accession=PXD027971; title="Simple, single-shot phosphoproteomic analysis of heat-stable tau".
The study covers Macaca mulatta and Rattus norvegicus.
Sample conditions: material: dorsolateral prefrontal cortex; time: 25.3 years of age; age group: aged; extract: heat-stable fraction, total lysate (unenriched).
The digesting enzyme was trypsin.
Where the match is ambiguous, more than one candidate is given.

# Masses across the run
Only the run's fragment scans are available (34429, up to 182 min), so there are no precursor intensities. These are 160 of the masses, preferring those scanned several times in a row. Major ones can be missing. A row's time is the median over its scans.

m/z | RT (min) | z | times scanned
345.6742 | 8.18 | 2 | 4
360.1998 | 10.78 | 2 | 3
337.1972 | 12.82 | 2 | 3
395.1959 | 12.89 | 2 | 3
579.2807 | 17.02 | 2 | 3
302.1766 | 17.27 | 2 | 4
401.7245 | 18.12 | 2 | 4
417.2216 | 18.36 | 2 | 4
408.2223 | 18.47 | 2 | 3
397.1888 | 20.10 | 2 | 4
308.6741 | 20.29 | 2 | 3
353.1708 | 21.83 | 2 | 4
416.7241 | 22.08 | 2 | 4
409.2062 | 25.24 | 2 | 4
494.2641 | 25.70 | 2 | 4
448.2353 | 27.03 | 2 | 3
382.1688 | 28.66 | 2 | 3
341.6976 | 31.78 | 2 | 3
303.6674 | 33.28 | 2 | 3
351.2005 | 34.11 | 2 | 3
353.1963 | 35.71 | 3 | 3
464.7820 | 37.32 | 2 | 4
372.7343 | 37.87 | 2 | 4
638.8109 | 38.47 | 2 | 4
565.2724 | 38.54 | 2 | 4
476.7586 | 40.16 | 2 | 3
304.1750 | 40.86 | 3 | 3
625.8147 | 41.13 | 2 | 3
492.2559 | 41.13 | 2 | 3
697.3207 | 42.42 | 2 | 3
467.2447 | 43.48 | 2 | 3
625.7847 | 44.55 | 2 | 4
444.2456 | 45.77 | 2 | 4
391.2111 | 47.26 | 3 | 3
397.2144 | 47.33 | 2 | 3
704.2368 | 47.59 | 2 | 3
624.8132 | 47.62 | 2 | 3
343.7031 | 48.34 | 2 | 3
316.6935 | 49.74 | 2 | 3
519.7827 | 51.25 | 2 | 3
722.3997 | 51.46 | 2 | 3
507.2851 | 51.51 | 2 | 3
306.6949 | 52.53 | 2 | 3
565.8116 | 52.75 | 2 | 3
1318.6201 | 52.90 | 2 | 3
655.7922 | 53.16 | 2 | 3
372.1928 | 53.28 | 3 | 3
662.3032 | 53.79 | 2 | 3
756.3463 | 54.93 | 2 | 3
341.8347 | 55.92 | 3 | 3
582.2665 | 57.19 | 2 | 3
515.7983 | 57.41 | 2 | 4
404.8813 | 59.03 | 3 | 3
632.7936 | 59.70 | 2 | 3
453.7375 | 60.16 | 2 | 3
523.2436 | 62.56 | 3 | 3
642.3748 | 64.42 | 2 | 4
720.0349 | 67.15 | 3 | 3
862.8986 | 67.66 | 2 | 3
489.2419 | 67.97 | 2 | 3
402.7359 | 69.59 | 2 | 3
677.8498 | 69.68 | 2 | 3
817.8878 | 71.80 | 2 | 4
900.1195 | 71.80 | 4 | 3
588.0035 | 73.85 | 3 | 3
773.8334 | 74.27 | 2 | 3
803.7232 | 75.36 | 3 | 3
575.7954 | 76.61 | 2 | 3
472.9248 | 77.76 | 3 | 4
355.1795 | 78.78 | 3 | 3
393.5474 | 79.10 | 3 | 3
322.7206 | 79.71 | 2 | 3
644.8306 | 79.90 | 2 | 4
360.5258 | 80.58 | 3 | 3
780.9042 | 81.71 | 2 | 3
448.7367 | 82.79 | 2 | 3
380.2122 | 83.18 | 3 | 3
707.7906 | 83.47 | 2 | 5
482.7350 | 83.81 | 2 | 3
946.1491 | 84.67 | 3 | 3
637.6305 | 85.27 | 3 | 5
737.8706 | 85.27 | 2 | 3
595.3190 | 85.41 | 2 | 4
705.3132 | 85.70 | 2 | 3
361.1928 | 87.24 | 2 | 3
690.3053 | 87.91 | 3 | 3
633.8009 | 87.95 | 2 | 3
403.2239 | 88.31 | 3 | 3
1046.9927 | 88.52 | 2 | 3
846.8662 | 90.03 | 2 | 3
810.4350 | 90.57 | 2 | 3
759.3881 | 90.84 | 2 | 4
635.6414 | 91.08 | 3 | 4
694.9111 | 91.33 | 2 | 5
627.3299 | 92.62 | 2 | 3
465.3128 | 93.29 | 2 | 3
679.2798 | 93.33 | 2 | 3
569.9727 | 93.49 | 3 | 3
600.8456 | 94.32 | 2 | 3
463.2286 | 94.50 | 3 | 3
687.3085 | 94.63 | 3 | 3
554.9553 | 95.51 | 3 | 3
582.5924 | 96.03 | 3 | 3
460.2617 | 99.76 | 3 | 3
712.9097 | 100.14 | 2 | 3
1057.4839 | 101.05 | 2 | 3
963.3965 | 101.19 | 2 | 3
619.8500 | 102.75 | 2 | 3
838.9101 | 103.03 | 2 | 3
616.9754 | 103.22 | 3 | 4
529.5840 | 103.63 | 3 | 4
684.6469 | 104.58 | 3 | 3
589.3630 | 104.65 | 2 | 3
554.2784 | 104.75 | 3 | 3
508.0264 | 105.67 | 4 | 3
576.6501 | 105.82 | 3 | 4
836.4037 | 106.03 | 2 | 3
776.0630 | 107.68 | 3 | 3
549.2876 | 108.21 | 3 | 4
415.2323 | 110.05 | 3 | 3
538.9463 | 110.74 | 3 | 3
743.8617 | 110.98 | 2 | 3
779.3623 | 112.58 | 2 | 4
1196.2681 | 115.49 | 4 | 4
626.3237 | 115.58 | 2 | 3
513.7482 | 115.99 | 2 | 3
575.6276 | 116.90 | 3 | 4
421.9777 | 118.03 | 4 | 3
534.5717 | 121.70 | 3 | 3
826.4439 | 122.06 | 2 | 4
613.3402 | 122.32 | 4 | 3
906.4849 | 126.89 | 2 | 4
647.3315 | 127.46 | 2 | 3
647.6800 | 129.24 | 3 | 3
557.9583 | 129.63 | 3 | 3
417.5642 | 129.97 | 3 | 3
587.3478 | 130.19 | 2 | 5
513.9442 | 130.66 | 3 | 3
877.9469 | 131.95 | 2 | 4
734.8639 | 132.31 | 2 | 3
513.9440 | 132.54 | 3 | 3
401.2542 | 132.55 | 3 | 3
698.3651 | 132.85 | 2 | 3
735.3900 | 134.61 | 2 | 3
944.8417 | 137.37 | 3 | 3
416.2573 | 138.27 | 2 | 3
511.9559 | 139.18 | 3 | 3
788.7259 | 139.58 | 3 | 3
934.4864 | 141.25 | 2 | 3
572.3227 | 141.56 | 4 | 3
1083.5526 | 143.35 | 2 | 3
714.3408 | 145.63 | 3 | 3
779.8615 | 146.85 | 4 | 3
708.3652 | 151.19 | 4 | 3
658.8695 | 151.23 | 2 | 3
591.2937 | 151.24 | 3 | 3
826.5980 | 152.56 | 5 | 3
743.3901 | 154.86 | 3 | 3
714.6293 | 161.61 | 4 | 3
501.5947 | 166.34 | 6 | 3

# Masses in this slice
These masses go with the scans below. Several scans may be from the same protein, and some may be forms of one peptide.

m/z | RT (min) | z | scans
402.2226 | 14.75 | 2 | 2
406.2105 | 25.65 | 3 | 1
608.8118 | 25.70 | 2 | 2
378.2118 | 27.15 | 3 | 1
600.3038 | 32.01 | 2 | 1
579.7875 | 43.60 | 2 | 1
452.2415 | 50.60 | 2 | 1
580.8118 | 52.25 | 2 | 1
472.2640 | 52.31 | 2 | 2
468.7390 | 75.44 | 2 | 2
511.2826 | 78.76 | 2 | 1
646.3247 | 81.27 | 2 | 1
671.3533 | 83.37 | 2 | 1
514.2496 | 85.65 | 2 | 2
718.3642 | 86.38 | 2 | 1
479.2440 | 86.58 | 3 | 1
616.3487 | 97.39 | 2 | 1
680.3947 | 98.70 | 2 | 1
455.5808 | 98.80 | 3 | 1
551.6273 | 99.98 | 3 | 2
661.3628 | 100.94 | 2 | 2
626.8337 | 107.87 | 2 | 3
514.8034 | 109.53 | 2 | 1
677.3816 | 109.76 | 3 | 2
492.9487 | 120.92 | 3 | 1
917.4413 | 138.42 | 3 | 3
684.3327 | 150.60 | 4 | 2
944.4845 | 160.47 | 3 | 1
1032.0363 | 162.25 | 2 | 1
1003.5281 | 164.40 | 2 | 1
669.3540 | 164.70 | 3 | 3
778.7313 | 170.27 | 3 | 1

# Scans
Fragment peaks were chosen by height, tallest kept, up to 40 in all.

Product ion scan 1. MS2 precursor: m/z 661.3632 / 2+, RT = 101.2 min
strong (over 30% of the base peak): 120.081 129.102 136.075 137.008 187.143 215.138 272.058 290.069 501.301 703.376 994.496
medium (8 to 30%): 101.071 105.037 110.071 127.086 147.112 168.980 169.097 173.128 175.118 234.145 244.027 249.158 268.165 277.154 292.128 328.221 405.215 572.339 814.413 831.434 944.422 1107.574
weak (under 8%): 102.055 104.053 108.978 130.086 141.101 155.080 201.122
Peptide call: TLIYQMAPAVSK
Assignment confidence: 99%
Protein: Adenomatous polyposis coli protein (EGK_16751, G7MVJ3)
Ion assignments:
y1+	147.112
y2+	234.145
y5+	501.301
y6+	572.339
y7+	703.376
y8+	831.434
y9+	994.496
y10+	1107.574
b2+	215.138
b3+	328.221
y1-H2O+	129.102
y1-NH3+	130.086
y8-NH3+	814.413
a2+	187.143
int(AP-CO)	141.101
int(AP)	169.097
int(IY-CO)	249.158
int(PAV)	268.165
int(IY)	277.154
int(YQ)	292.128
Imm-Q	101.071
Imm-M	104.053
Imm-Y	136.075

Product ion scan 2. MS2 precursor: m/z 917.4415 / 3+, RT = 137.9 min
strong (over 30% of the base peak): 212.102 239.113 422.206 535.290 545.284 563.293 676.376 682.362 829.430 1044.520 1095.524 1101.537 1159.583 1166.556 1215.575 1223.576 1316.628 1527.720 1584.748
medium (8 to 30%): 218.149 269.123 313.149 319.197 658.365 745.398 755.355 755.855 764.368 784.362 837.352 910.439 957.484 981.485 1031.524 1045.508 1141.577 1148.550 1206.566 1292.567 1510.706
Peptide call: HTGPGILSM(+15.99)ANAGPNTNGSQFFICTAK
Assignment confidence: 99%
Protein: Peptidyl-prolyl cis-trans isomerase A (PPIA, P62940)
Ion assignments:
y2+	218.149
y3+	319.197
y4+	422.206
y5+	535.290
y6+	682.362
y7+	829.430
y8+	957.484
y9+	1044.520
y10+	1101.537
y11+	1215.575
y12+	1316.628
y14+	1527.720
y14++	764.368
y15+	1584.748
b2+	239.113
b6+	563.293
b7+	676.376
b9+	910.439
b10+	981.485
b11+	1095.524
b12+	1166.556
b13+	1223.576
y14-NH3+	1510.706
y14-H2O++	755.355
y14-NH3++	755.855
y15-NH3++	784.362
b6-H2O+	545.284
b7-H2O+	658.365
b8-H2O+	745.398
b11-CH4SO+	1031.524
b12-H2O+	1148.550
b13-CH4SO+	1159.583
b13-NH3+	1206.566
int(PN)	212.102
int(GPN)	269.123
int(PNT)	313.149

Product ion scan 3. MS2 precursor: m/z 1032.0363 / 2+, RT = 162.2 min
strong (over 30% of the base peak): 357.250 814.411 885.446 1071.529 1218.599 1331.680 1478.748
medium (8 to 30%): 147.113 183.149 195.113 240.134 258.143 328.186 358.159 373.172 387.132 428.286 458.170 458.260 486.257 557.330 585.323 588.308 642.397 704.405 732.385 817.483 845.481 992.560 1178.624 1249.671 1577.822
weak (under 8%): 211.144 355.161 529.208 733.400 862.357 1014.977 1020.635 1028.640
Peptide call: KEDLVFIFWAPEC(+57.02)APLK
Assignment confidence: 99%
Protein: Cofilin 1 (CFL1, A0A1D5RAM4)
Ion assignments:
y1+	147.113
y3+	357.250
y4+	428.286
y7+	814.411
y8+	885.446
y9+	1071.529
y10+	1218.599
y11+	1331.680
y12+	1478.748
y13+	1577.822
b2+	258.143
b3+	373.172
b4+	486.257
b5+	585.323
b6+	732.385
b7+	845.481
b9+	1178.624
b10+	1249.671
b2-H2O+	240.134
b3-H2O+	355.161
a4+	458.260
a5+	557.330
a7+	817.483
int(PL-CO)	183.149
int(PL)	211.144
int(DLV)	328.186
int(EDL)	358.159
int(PEC(+57.02))	387.132
int(APEC(+57.02))	458.170

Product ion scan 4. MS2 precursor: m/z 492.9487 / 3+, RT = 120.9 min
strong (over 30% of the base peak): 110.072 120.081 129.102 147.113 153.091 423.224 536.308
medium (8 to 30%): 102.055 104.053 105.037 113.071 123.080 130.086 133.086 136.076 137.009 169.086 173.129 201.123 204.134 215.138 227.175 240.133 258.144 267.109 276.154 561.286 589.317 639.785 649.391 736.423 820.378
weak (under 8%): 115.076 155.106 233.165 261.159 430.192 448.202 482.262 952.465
Peptide call: IKELEQSLLFEK
Assignment confidence: 99%
Protein: CAP-Gly domain-containing linker protein 1 isoform a (CLIP1, H9FY73)
Ion assignments:
y1+	147.113
y2+	276.154
y3+	423.224
y4+	536.308
y5+	649.391
y6+	736.423
y1-H2O+	129.102
y1-NH3+	130.086
y2-H2O+	258.144
Imm-E	102.055
Imm-F	120.081

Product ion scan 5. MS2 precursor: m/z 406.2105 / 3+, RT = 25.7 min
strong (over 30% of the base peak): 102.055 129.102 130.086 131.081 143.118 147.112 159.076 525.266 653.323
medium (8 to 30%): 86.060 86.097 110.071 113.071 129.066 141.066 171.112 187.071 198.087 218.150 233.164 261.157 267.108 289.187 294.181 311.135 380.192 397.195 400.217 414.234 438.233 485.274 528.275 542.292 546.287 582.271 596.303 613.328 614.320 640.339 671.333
Peptide call: KVEGAGEEQAAK
Assignment confidence: 99%
Protein: Neurofilament light polypeptide (NEFL, F7ED68)
Ion assignments:
y1+	147.112
y2+	218.150
y3+	289.187
y5+	546.287
b4+	414.234
b5+	485.274
b6+	542.292
b7+	671.333
y1-H2O+	129.102
y1-NH3+	130.086
y4-NH3+	400.217
y5-H2O+	528.275
b6-NH3+	525.266
b7-H2O+	653.323
Imm-E	102.055

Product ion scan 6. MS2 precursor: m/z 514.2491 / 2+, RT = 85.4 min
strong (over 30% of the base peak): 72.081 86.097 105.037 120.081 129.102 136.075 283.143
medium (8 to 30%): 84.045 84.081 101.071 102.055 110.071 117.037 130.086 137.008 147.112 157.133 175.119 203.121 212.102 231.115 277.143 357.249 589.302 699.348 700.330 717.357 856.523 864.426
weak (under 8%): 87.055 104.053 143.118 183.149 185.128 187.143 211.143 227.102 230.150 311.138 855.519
Peptide call: YFQCEPLK
Assignment confidence: 99%
Protein: CAP-Gly domain-containing linker protein 1 isoform a (CLIP1, H9FY73)
Ion assignments:
y1+	147.112
y3+	357.249
y5+	589.302
y6+	717.357
y7+	864.426
b2+	311.138
y1-H2O+	129.102
y1-NH3+	130.086
y6-H2O+	699.348
y6-NH3+	700.330
a2+	283.143
int(PL-CO)	183.149
int(PL)	211.143
int(EP)	227.102
Imm-E-H2O	84.045
Imm-K-NH3	84.081
Imm-L/I	86.097
Imm-Q	101.071
Imm-E	102.055
Imm-F	120.081
Imm-Y	136.075

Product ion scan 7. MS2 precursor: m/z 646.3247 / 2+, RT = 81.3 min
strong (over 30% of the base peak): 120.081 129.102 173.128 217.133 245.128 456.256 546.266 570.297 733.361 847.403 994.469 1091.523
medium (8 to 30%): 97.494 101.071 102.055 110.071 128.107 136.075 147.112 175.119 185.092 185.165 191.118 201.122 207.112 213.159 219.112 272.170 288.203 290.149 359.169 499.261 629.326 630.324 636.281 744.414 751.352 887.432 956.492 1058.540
Peptide call: VTPFNYNPSPR
Assignment confidence: 99%
Protein: Adenomatous polyposis coli protein (EGK_16751, G7MVJ3)
Ion assignments:
y1+	175.119
y2+	272.170
y4+	456.256
y5+	570.297
y6+	733.361
y7+	847.403
y8+	994.469
y9+	1091.523
y9++	546.266
b2+	201.122
a2+	173.128
int(PS)	185.092
int(PF-CO)	217.133
int(PF)	245.128
int(PFN)	359.169
Imm-F	120.081
Imm-Y	136.075

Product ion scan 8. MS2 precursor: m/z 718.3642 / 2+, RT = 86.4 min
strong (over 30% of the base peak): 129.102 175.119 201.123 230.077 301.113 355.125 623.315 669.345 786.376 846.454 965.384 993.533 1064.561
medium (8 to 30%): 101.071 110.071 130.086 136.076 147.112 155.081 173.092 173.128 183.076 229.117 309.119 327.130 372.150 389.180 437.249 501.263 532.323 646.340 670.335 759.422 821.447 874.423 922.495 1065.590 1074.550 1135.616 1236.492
Peptide call: DNAAAATEEFIKR
Assignment confidence: 99%
Protein: Fructose-bisphosphate aldolase (EGK_08328, A0A8J8Y737)
Ion assignments:
y1+	175.119
y6+	821.447
y7+	922.495
y8+	993.533
y9+	1064.561
y10+	1135.616
b2+	230.077
b3+	301.113
b4+	372.150
b4-NH3+	355.125

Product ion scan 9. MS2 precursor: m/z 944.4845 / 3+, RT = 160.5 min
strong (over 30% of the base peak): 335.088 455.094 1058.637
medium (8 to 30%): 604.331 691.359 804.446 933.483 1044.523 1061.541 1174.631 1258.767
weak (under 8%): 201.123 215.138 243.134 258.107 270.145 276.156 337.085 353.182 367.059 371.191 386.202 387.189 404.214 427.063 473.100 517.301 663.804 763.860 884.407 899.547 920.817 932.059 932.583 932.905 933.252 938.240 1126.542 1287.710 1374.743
Peptide call: LESNKPAGDVDMSLSLLQEISSLQEK
Assignment confidence: 99%
Protein: CAP-Gly domain-containing linker protein 1 isoform a (CLIP1, H9FY73)
Ion assignments:
y2+	276.156
y3+	404.214
y4+	517.301
y5+	604.331
y6+	691.359
y7+	804.446
y8+	933.483
y9+	1061.541
y10+	1174.631
y11+	1287.710
y12+	1374.743
b2+	243.134
b11+	1126.542
y3-H2O+	386.202
y3-NH3+	387.189
y9-NH3+	1044.523
b13-H2O++	663.804
b15-H2O++	763.860
a2+	215.138
int(LQE-H2O)	353.182
int(LQE)	371.191

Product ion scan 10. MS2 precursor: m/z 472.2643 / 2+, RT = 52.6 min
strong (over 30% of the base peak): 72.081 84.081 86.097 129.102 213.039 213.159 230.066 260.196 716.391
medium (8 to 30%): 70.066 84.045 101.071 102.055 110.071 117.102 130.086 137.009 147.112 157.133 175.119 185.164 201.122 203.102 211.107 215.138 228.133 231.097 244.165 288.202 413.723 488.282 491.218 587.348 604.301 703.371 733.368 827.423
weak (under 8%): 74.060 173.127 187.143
Peptide call: VQEVAELR
Assignment confidence: 99%
Protein: CAP-Gly domain-containing linker protein 1 isoform a (CLIP1, H9FY73)
Ion assignments:
y1+	175.119
y2+	288.202
y4+	488.282
y5+	587.348
y6+	716.391
b2+	228.133
y7-NH3+	827.423
y7-H2O++	413.723
b2-NH3+	211.107
Imm-V	72.081
Imm-E-H2O	84.045
Imm-L/I	86.097
Imm-Q	101.071
Imm-E	102.055

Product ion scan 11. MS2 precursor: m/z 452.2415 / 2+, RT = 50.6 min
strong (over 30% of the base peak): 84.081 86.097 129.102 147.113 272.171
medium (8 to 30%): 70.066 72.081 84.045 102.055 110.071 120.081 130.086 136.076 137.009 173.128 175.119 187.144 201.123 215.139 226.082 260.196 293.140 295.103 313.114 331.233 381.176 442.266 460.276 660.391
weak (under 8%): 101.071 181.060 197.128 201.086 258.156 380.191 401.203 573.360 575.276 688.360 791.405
Peptide call: ENSLEAIK
Assignment confidence: 95%
Protein: CAP-Gly domain-containing linker protein 1 isoform a (CLIP1, H9FY73)
Ion assignments:
y1+	147.113
y2+	260.196
y3+	331.233
y4+	460.276
y5+	573.360
y6+	660.391
y1-H2O+	129.102
y1-NH3+	130.086
y4-H2O+	442.266
b2-H2O+	226.082
b3-H2O+	313.114
a1+	102.055
int(SL-CO)	173.128
int(EA)	201.086
int(SL)	201.123
int(SLEA)	401.203
Imm-E-H2O	84.045
Imm-K-NH3	84.081
Imm-L/I	86.097

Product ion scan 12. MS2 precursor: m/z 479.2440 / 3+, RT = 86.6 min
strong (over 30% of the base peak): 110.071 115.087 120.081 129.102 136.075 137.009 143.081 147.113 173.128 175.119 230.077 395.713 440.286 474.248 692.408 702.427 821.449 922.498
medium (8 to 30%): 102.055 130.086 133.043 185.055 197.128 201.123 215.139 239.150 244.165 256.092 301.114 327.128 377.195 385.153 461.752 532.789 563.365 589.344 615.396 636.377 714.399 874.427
Same neutral mass as scan 8, in a different charge state and at about the same time. The peaks in common include that scan's b2+, b3+, y1+, y6+ and y7+.
Peptide call: DNAAAATEEFIKR
Assignment confidence: 99%
Protein: Fructose-bisphosphate aldolase (EGK_08328, A0A8J8Y737)
Ion assignments:
y1+	175.119
y4+	563.365
y5+	692.408
y6+	821.449
y7+	922.498
y7++	461.752
y9++	532.789
b2+	230.077
b3+	301.114
Imm-E	102.055
Imm-F	120.081

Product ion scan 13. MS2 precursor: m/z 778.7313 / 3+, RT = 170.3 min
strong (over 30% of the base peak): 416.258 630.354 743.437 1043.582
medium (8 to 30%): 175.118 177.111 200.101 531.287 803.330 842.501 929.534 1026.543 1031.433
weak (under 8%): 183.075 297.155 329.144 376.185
Peptide call: AQESQQMIDFLNSVIVDLQR
Assignment confidence: 99%
Protein: CAP-Gly domain-containing linker protein 1 isoform a (CLIP1, H9FY73)
Ion assignments:
y1+	175.118
y3+	416.258
y4+	531.287
y5+	630.354
y6+	743.437
y7+	842.501
y8+	929.534
y9+	1043.582
b2+	200.101
b3+	329.144
b7+	803.330
b9+	1031.433
y9-NH3+	1026.543
b2-NH3+	183.075
int(IDF)	376.185

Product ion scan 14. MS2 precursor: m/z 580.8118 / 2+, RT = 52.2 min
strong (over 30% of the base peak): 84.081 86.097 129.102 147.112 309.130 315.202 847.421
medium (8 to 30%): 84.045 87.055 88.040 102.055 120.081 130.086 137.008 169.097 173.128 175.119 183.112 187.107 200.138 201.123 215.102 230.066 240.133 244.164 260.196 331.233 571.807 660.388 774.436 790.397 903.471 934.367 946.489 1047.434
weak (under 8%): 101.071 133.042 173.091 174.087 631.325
Compared with scan 11, this peptide measures about 257.14 Da heavier. The peaks in common include that scan's y1+, y2+, y3+ and y6+.
Peptide call: EKENSLEAIK
Assignment confidence: 99%
Protein: CAP-Gly domain-containing linker protein 1 isoform a (CLIP1, H9FY73)
Ion assignments:
y1+	147.112
y2+	260.196
y3+	331.233
y6+	660.388
y7+	774.436
y8+	903.471
y1-H2O+	129.102
y1-NH3+	130.086
b2-H2O+	240.133
a1+	102.055
prec-H2O++	571.807
Imm-E-H2O	84.045
Imm-K-NH3	84.081
Imm-L/I	86.097
Imm-N	87.055

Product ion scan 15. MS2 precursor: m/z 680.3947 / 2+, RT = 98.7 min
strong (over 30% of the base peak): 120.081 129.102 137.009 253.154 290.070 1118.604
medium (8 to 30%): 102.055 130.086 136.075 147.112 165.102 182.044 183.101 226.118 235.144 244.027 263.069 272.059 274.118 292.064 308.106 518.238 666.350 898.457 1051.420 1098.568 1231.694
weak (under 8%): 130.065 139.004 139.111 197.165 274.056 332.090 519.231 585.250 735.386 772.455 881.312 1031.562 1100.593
Peptide call: KISGTTALQEALK
Assignment confidence: 90%
Protein: CAP-Gly domain-containing linker protein 1 isoform a (CLIP1, H9FY73) (or a close relative)
Ion assignments:
y1+	147.112
y10+	1031.562
y11+	1118.604
y12+	1231.694
b8+	772.455
b11+	1100.593
y1-H2O+	129.102
y1-NH3+	130.086
Imm-E	102.055

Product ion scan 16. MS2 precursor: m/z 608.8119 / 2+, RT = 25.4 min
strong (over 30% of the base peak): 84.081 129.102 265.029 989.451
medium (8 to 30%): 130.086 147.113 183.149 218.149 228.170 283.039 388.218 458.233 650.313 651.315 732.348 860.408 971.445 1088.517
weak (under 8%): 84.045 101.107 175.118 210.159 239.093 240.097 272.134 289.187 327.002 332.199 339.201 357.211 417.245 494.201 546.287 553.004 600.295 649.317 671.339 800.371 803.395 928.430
The same neutral mass as scan 5, at another charge and at about the same time. Recurring here: that scan's b7+, y1+, y2+, y3+ and y5+.
Peptide call: KVEGAGEEQAAK
Assignment confidence: 99%
Protein: Neurofilament light polypeptide (NEFL, F7ED68)
Ion assignments:
y1+	147.113
y2+	218.149
y3+	289.187
y4+	417.245
y5+	546.287
y7+	732.348
y8+	803.395
y9+	860.408
y10+	989.451
y11+	1088.517
b2+	228.170
b3+	357.211
b7+	671.339
b8+	800.371
b9+	928.430
y1-H2O+	129.102
y1-NH3+	130.086
y10-H2O+	971.445
b2-H2O+	210.159
b3-H2O+	339.201
a1+	101.107
prec-NH3++	600.295
Imm-E-H2O	84.045
Imm-K-NH3	84.081

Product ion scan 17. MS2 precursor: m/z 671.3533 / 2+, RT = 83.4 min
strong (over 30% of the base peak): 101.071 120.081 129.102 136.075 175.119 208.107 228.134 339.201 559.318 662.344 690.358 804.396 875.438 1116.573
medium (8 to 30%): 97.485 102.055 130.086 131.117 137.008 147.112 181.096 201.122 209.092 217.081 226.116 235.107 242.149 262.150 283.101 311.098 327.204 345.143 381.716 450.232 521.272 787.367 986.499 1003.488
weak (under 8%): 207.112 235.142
Peptide call: QPLQANMPSISR
Assignment confidence: 99%
Protein: Adenomatous polyposis coli protein (EGK_16751, G7MVJ3)
Ion assignments:
y1+	175.119
y2+	262.150
y5+	559.318
y6+	690.358
y7+	804.396
y8+	875.438
y9+	1003.488
y10+	1116.573
b2+	226.116
b3+	339.201
y7-NH3+	787.367
b2-H2O+	208.107
b2-NH3+	209.092
b4-NH3+	450.232
b5-NH3+	521.272
a1+	101.071
prec-H2O++	662.344
int(SI)	201.122
int(LQ)	242.149

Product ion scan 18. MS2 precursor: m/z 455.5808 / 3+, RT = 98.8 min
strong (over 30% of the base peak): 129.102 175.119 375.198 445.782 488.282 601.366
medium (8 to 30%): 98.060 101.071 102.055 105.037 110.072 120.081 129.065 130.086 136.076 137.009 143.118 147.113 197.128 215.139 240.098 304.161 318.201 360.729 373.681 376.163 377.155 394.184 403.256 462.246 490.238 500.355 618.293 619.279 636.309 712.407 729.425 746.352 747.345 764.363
Peptide call: QQHIEQLLAER
Assignment confidence: 99%
Protein: CAP-Gly domain-containing linker protein 1 isoform a (CLIP1, H9FY73) (or a close relative)
Ion assignments:
y1+	175.119
y2+	304.161
y3+	375.198
y4+	488.282
y5+	601.366
y6+	729.425
b3+	394.184
b5+	636.309
b6+	764.363
b2-NH3+	240.098
b3-NH3+	377.155
b4-NH3+	490.238
b5-H2O+	618.293
b5-NH3+	619.279
b6-H2O+	746.352
b6-NH3+	747.345
b6-H2O++	373.681
a1+	101.071
Imm-E	102.055
Imm-H	110.072

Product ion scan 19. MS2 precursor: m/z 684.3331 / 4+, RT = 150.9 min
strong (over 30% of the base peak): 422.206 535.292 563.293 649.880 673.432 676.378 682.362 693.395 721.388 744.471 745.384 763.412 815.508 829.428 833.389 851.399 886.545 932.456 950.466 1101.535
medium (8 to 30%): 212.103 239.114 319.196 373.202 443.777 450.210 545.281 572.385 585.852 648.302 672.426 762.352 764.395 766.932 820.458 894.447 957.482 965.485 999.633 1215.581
Against scan 2, this peptide measures about 16.00 Da lighter. Recurring here: scan 2's y3+, y4+, y5+, y6+, y7+, y8+, y10+ and y11+. Moved by the same mass: that scan's b9+ to 894.447, b10+ to 965.485.
Peptide call: HTGPGILSMANAGPNTNGSQFFICTAK
Assignment confidence: 99%
Protein: Peptidyl-prolyl cis-trans isomerase A (PPIA, P62940)
Ion assignments:
y3+	319.196
y4+	422.206
y5+	535.292
y6+	682.362
y7+	829.428
y8+	957.482
y10+	1101.535
y11+	1215.581
b2+	239.114
b5+	450.210
b6+	563.293
b7+	676.378
b8+	763.412
b9+	894.447
b10+	965.485
b6-H2O+	545.281
b8-H2O++	373.202
int(GPG)	212.103

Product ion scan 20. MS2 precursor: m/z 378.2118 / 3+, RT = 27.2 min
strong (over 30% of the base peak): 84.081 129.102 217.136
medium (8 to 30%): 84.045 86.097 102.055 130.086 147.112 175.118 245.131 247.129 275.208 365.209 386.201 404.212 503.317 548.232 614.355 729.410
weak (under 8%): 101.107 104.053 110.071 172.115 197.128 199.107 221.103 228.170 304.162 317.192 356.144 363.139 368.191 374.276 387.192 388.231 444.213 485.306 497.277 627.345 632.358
Peptide call: KSSTPEEVKK
Assignment confidence: 99%
Protein: Cofilin 1 (CFL1, A0A1D5RAM4)
Ion assignments:
y1+	147.112
y2+	275.208
y3+	374.276
y4+	503.317
y5+	632.358
y6+	729.410
y6++	365.209
b4+	404.212
y1-H2O+	129.102
y1-NH3+	130.086
y4-H2O+	485.306
y5-H2O+	614.355
b2-NH3+	199.107
b4-H2O+	386.201
a1+	101.107
int(PEE)	356.144
Imm-E-H2O	84.045
Imm-K-NH3	84.081
Imm-E	102.055

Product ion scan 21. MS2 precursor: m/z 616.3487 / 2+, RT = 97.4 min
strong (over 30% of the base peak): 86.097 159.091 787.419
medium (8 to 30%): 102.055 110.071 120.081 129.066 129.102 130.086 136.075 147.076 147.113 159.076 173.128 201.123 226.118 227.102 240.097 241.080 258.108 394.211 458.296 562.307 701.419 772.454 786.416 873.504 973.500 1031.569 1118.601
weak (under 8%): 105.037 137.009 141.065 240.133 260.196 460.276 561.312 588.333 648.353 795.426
Relative to scan 15, this peptide measures about 128.09 Da lighter. The peaks in common include that scan's y1+, y10+ and y11+.
Peptide call: ISGTTALQEALK
Assignment confidence: 99%
Protein: CAP-Gly domain-containing linker protein 1 isoform a (CLIP1, H9FY73) (or a close relative)
Ion assignments:
y1+	147.113
y2+	260.196
y4+	460.276
y5+	588.333
y6+	701.419
y7+	772.454
y8+	873.504
y10+	1031.569
y11+	1118.601
b2+	201.123
y1-H2O+	129.102
y1-NH3+	130.086
b3-H2O+	240.133
a2+	173.128
int(GT-H2O)	141.065
int(GT)	159.076
int(QE-H2O)	240.097
int(QE)	258.108
Imm-L/I	86.097
Imm-E	102.055

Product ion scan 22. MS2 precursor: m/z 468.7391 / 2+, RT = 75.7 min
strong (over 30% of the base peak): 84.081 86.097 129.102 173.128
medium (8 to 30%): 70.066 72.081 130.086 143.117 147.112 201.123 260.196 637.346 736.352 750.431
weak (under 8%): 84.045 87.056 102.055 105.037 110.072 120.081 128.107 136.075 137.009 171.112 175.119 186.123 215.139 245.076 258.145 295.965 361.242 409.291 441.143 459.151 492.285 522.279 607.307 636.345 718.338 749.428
Peptide call: SIEDMTLK
Assignment confidence: 99%
Protein: CAP-Gly domain-containing linker protein 1 isoform a (CLIP1, H9FY73)
Ion assignments:
y1+	147.112
y2+	260.196
y3+	361.242
y4+	492.285
y5+	607.307
y6+	736.352
b2+	201.123
y1-H2O+	129.102
y1-NH3+	130.086
y6-H2O+	718.338
a2+	173.128
int(TL)	215.139
int(ED)	245.076
Imm-E-H2O	84.045
Imm-K-NH3	84.081
Imm-L/I	86.097
Imm-E	102.055

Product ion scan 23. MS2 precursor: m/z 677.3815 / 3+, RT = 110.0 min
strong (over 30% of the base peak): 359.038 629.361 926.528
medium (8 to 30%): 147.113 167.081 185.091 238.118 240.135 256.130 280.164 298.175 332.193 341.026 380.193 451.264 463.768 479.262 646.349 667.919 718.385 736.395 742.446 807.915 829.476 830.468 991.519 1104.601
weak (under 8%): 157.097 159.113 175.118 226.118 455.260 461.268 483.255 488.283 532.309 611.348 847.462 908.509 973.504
Peptide call: EKPPANVPSALPSLPAGSGLK
Assignment confidence: 99%
Protein: Craniofacial development protein 1 (CFDP1, F7G4Q8)
Ion assignments:
y1+	147.113
y3++	159.113
y5+	461.268
y6+	532.309
y7+	629.361
y8+	742.446
y9+	829.476
y10+	926.528
y10++	463.768
b7+	736.395
b10+	991.519
b11+	1104.601
y7-H2O+	611.348
b2-H2O+	240.135
b7-H2O+	718.385
b10-H2O+	973.504
int(PS-CO)	157.097
int(PS-H2O)	167.081
int(PS)	185.091
int(PAG)	226.118
int(PSA-H2O)	238.118
int(PSA)	256.130
int(LPS-H2O)	280.164
int(LPS)	298.175
int(PPAN)	380.193
int(PPANV)	479.262
int(PAGSGL)	483.255

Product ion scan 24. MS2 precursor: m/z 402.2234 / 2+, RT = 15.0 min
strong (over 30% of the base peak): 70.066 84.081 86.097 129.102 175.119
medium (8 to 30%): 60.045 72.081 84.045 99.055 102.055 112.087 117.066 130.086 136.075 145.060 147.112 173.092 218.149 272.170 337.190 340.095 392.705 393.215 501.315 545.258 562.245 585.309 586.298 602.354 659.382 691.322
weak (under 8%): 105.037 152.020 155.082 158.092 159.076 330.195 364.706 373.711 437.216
Peptide call: GSGTTRPK
Assignment confidence: 99%
Protein: Methyl-CpG-binding protein 2 (MECP2, I2CX16)
Ion assignments:
y1+	147.112
y4+	501.315
y6+	659.382
y6++	330.195
y7++	373.711
b2+	145.060
y1-H2O+	129.102
y1-NH3+	130.086
y7-H2O++	364.706
a2+	117.066
prec-H2O++	393.215
Imm-S	60.045
Imm-P	70.066
Imm-K-NH3	84.081
Imm-R-NH3	112.087

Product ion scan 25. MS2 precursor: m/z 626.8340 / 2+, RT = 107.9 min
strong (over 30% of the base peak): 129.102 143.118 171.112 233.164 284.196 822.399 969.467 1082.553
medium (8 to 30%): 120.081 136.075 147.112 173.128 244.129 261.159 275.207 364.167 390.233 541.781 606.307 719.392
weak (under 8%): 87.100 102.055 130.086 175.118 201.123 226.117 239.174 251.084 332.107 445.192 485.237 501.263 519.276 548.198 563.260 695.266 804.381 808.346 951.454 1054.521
Peptide call: AVLFCLSEDKK
Assignment confidence: 99%
Protein: Cofilin 1 (CFL1, A0A1D5RAM4)
Ion assignments:
y1+	147.112
y2+	275.207
y3+	390.233
y4+	519.276
y5+	606.307
y6+	719.392
y7+	822.399
y8+	969.467
y8++	485.237
y9+	1082.553
y9++	541.781
b2+	171.112
b3+	284.196
y1-H2O+	129.102
y1-NH3+	130.086
y4-H2O+	501.263
y8-H2O+	951.454
a2+	143.118
int(LS-CO)	173.128
int(LS)	201.123
int(LF-CO)	233.164
int(DK)	244.129
int(FC)	251.084
int(LF)	261.159
int(SED)	332.107
int(LFC)	364.167
int(LSED)	445.192
Imm-E	102.055
Imm-F	120.081

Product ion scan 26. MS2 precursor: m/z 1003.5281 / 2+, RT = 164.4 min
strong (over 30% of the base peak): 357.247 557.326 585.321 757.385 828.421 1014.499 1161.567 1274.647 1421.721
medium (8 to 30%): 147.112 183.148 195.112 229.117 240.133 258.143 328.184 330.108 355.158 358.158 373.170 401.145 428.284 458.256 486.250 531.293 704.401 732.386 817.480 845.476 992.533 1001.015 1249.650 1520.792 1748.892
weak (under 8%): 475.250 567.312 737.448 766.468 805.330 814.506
Against scan 3, this peptide measures about 57.02 Da lighter. The peaks in common include that scan's b4+, b5+, b6+, b7+, b10+, y1+, y3+ and y4+. Shifted by that mass: that scan's y7+ to 757.385, y8+ to 828.421, y9+ to 1014.499, y10+ to 1161.567, y11+ to 1274.647.
Peptide call: KEDLVFIFWAPECAPLK
Assignment confidence: 99%
Protein: Cofilin 1 (CFL1, A0A1D5RAM4)
Ion assignments:
y1+	147.112
y3+	357.247
y4+	428.284
y5+	531.293
y7+	757.385
y8+	828.421
y9+	1014.499
y10+	1161.567
y11+	1274.647
y12+	1421.721
y13+	1520.792
y15+	1748.892
b2+	258.143
b3+	373.170
b4+	486.250
b5+	585.321
b6+	732.386
b7+	845.476
b8+	992.533
b10+	1249.650
b2-H2O+	240.133
b3-H2O+	355.158
b5-H2O+	567.312
a4+	458.256
a5+	557.326
a7+	817.480
int(DL)	229.117
int(DLV)	328.184
int(PEC)	330.108
int(EDL)	358.158
int(APEC)	401.145
int(DLVF)	475.250

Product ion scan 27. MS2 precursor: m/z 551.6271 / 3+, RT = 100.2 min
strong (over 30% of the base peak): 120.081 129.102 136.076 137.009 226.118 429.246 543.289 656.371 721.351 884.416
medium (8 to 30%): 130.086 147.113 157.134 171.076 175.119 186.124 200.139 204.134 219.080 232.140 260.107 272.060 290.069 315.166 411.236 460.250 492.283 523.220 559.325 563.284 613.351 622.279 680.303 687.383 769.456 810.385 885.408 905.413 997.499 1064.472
Peptide call: SAGKYDVYLINPQGK
Assignment confidence: 99%
Protein: Methyl-CpG-binding protein 2 (MECP2, I2CX16)
Ion assignments:
y1+	147.113
y2+	204.134
y4+	429.246
y5+	543.289
y6+	656.371
y7+	769.456
b6+	622.279
b7+	721.351
b8+	884.416
b9+	997.499
y1-H2O+	129.102
y1-NH3+	130.086
y2-H2O+	186.124
y3-NH3+	315.166
y4-H2O+	411.236
int(PQ)	226.118
Imm-Y	136.076

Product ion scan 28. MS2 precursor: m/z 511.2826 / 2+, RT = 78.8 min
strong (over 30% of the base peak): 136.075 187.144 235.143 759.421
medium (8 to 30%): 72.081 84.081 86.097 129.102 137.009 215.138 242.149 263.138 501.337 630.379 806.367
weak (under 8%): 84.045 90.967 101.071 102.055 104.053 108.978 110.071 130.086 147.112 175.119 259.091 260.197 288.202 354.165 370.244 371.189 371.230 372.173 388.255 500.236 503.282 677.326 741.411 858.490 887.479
Peptide call: YVEELQLK
Assignment confidence: 99%
Protein: CAP-Gly domain-containing linker protein 1 isoform a (CLIP1, H9FY73)
Ion assignments:
y1+	147.112
y2+	260.197
y3+	388.255
y4+	501.337
y5+	630.379
y6+	759.421
y7+	858.490
b2+	263.138
y1-H2O+	129.102
y1-NH3+	130.086
y3-H2O+	370.244
y3-NH3+	371.230
y6-H2O+	741.411
a2+	235.143
int(LQ)	242.149
int(EE)	259.091
int(EEL-H2O)	354.165
int(ELQ)	371.189
int(EEL)	372.173
int(EELQ)	500.236
Imm-V	72.081
Imm-E-H2O	84.045
Imm-K-NH3	84.081
Imm-L/I	86.097
Imm-Q	101.071
Imm-E	102.055
Imm-Y	136.075

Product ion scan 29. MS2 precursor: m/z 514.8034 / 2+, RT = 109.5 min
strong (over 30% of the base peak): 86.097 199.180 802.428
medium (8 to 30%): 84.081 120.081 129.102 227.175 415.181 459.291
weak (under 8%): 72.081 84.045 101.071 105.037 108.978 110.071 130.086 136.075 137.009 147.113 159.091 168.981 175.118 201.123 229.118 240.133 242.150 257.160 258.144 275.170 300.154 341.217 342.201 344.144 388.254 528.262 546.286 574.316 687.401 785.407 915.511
Peptide call: LLDLDALQK
Assignment confidence: 99%
Protein: a variant or close relative of CAP-Gly domain-containing linker protein 1 isoform a (CLIP1, H9FY73)
Ion assignments:
y1+	147.113
y2+	275.170
y3+	388.254
y4+	459.291
y5+	574.316
y6+	687.401
y7+	802.428
y8+	915.511
b2+	227.175
b3+	342.201
y1-H2O+	129.102
y1-NH3+	130.086
y2-H2O+	257.160
y2-NH3+	258.144
y7-NH3+	785.407
a2+	199.180
int(LD-CO)	201.123
int(LD)	229.118
int(LQ)	242.150
int(LDA)	300.154
int(DLD)	344.144
int(DLDA)	415.181
Imm-Q-NH3	84.045
Imm-K-NH3	84.081
Imm-L/I	86.097
Imm-Q	101.071

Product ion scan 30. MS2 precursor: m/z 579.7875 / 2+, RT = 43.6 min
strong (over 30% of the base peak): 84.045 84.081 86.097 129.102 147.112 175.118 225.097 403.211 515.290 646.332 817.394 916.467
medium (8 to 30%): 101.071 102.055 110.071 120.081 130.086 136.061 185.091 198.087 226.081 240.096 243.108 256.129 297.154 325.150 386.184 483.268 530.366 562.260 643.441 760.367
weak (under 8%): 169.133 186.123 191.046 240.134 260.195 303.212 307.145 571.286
Peptide call: QNVGNGSVPMR
Assignment confidence: 99%
Protein: Adenomatous polyposis coli protein (EGK_16751, G7MVJ3)
Ion assignments:
y1+	175.118
y3+	403.211
y6+	646.332
y7+	760.367
y8+	817.394
y9+	916.467
b2+	243.108
y3-NH3+	386.184
b2-H2O+	225.097
b2-NH3+	226.081
b3-NH3+	325.150
a1+	101.071
Imm-Q-NH3	84.045

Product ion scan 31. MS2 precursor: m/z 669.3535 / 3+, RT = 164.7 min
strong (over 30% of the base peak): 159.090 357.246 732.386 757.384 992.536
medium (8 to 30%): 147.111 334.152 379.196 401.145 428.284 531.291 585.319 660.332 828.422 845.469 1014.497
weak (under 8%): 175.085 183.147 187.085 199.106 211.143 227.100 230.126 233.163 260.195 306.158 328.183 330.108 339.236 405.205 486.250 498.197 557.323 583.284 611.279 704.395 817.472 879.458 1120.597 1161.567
Same neutral mass as scan 26, in a different charge state and at about the same time. Recurring here: scan 26's y1+, y3+, y4+, y5+, y7+, y8+, y9+ and y10+.
Peptide call: KEDLVFIFWAPECAPLK
Assignment confidence: 99%
Protein: Cofilin 1 (CFL1, A0A1D5RAM4)
Ion assignments:
y1+	147.111
y2+	260.195
y3+	357.246
y4+	428.284
y5+	531.291
y6+	660.332
y7+	757.384
y7++	379.196
y8+	828.422
y9+	1014.497
y10+	1161.567
b3++	187.085
b4+	486.250
b5+	585.319
b6+	732.386
b7+	845.469
b8+	992.536
y3-H2O+	339.236
a5+	557.323
a6+	704.395
a7+	817.472
int(PL-CO)	183.147
int(PE-CO)	199.106
int(PL)	211.143
int(PE)	227.100
int(FW-CO)	306.158
int(DLV)	328.183
int(PEC)	330.108
int(FW)	334.152
int(APEC)	401.145
int(PECAP)	498.197
int(PECAPL)	611.279
Imm-W	159.090

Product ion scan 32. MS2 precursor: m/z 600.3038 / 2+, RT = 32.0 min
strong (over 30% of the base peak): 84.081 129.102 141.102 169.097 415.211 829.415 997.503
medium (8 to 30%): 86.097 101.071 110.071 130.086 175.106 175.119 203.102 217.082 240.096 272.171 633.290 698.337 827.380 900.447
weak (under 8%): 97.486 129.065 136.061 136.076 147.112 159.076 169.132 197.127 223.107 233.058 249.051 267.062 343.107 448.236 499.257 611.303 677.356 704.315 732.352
Peptide call: TTPAPVNQTDR
Assignment confidence: 99%
Protein: Neuron navigator 1 (NAV1, A0A1D5QAQ3)
Ion assignments:
y1+	175.119
y5+	633.290
y7+	829.415
y7++	415.211
y8+	900.447
y9+	997.503
y9++	499.257
b2+	203.102
a2+	175.106
int(PA-CO)	141.102
int(PA)	169.097
int(PV-CO)	169.132
int(PV)	197.127
int(TD)	217.082
Imm-Q	101.071

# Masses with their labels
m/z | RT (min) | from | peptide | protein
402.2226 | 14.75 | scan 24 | GSGTTRPK | MECP2
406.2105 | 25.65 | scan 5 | KVEGAGEEQAAK | NEFL
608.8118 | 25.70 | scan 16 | KVEGAGEEQAAK | NEFL
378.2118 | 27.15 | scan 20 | KSSTPEEVKK | CFL1
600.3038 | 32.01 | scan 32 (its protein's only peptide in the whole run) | TTPAPVNQTDR | NAV1 (rests on one peptide)
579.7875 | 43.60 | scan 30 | QNVGNGSVPMR | Adenomatous polyposis coli protein (G7MVJ3)
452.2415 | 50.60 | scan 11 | ENSLEAIK | CLIP1
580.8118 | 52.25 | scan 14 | EKENSLEAIK | CLIP1
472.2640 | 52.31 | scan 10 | VQEVAELR | CLIP1
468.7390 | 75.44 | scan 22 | SIEDMTLK | CLIP1
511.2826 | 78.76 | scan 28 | YVEELQLK | CLIP1
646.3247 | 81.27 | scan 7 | VTPFNYNPSPR | Adenomatous polyposis coli protein (G7MVJ3)
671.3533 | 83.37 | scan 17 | QPLQANMPSISR | Adenomatous polyposis coli protein (G7MVJ3)
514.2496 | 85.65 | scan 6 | YFQCEPLK | CLIP1
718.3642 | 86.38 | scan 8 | DNAAAATEEFIKR | Fructose-bisphosphate aldolase (A0A8J8Y737)
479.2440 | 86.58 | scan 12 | DNAAAATEEFIKR | Fructose-bisphosphate aldolase (A0A8J8Y737)
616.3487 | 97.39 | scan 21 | ISGTTALQEALK | CLIP1 (or a close relative)
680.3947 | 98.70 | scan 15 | KISGTTALQEALK | CLIP1 (or a close relative)
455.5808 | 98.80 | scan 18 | QQHIEQLLAER | CLIP1 (or a close relative)
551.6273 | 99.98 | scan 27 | SAGKYDVYLINPQGK | MECP2
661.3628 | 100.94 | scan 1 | TLIYQMAPAVSK | Adenomatous polyposis coli protein (G7MVJ3)
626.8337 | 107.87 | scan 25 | AVLFCLSEDKK | CFL1
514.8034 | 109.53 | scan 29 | LLDLDALQK | a variant or close relative of CLIP1
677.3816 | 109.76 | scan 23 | EKPPANVPSALPSLPAGSGLK | CFDP1
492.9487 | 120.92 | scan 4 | IKELEQSLLFEK | CLIP1
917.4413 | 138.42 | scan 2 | HTGPGILSM(+15.99)ANAGPNTNGSQFFICTAK | PPIA
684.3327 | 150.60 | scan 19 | HTGPGILSMANAGPNTNGSQFFICTAK | PPIA
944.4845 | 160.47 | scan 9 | LESNKPAGDVDMSLSLLQEISSLQEK | CLIP1
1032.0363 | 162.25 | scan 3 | KEDLVFIFWAPEC(+57.02)APLK | CFL1
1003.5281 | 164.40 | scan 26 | KEDLVFIFWAPECAPLK | CFL1
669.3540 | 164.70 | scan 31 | KEDLVFIFWAPECAPLK | CFL1
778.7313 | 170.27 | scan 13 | AQESQQMIDFLNSVIVDLQR | CLIP1

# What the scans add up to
- Scans 1, 7, 17 and 30: 4 peptides of Adenomatous polyposis coli protein (EGK_16751, G7MVJ3). These scans cover residues 2310-2321, 2737-2748, 2798-2808 and 2875-2885 of its 2937 residues.
- Scans 3, 20, 25, 26 and 31: 3 peptides of Cofilin 1 (CFL1, A0A1D5RAM4). These scans cover residues 33-42, 46-56 and 107-123 of its 177 residues.
- Scans 4, 6, 9, 10, 11, 13, 14, 15, 18, 21, 22, 28 and 29: 13 peptides of CAP-Gly domain-containing linker protein 1 isoform a (CLIP1, H9FY73) or of its close relatives.
- Scans 24 and 27: 2 peptides of Methyl-CpG-binding protein 2 (MECP2, I2CX16). These scans cover residues 128-142 and 205-212 of its 498 residues.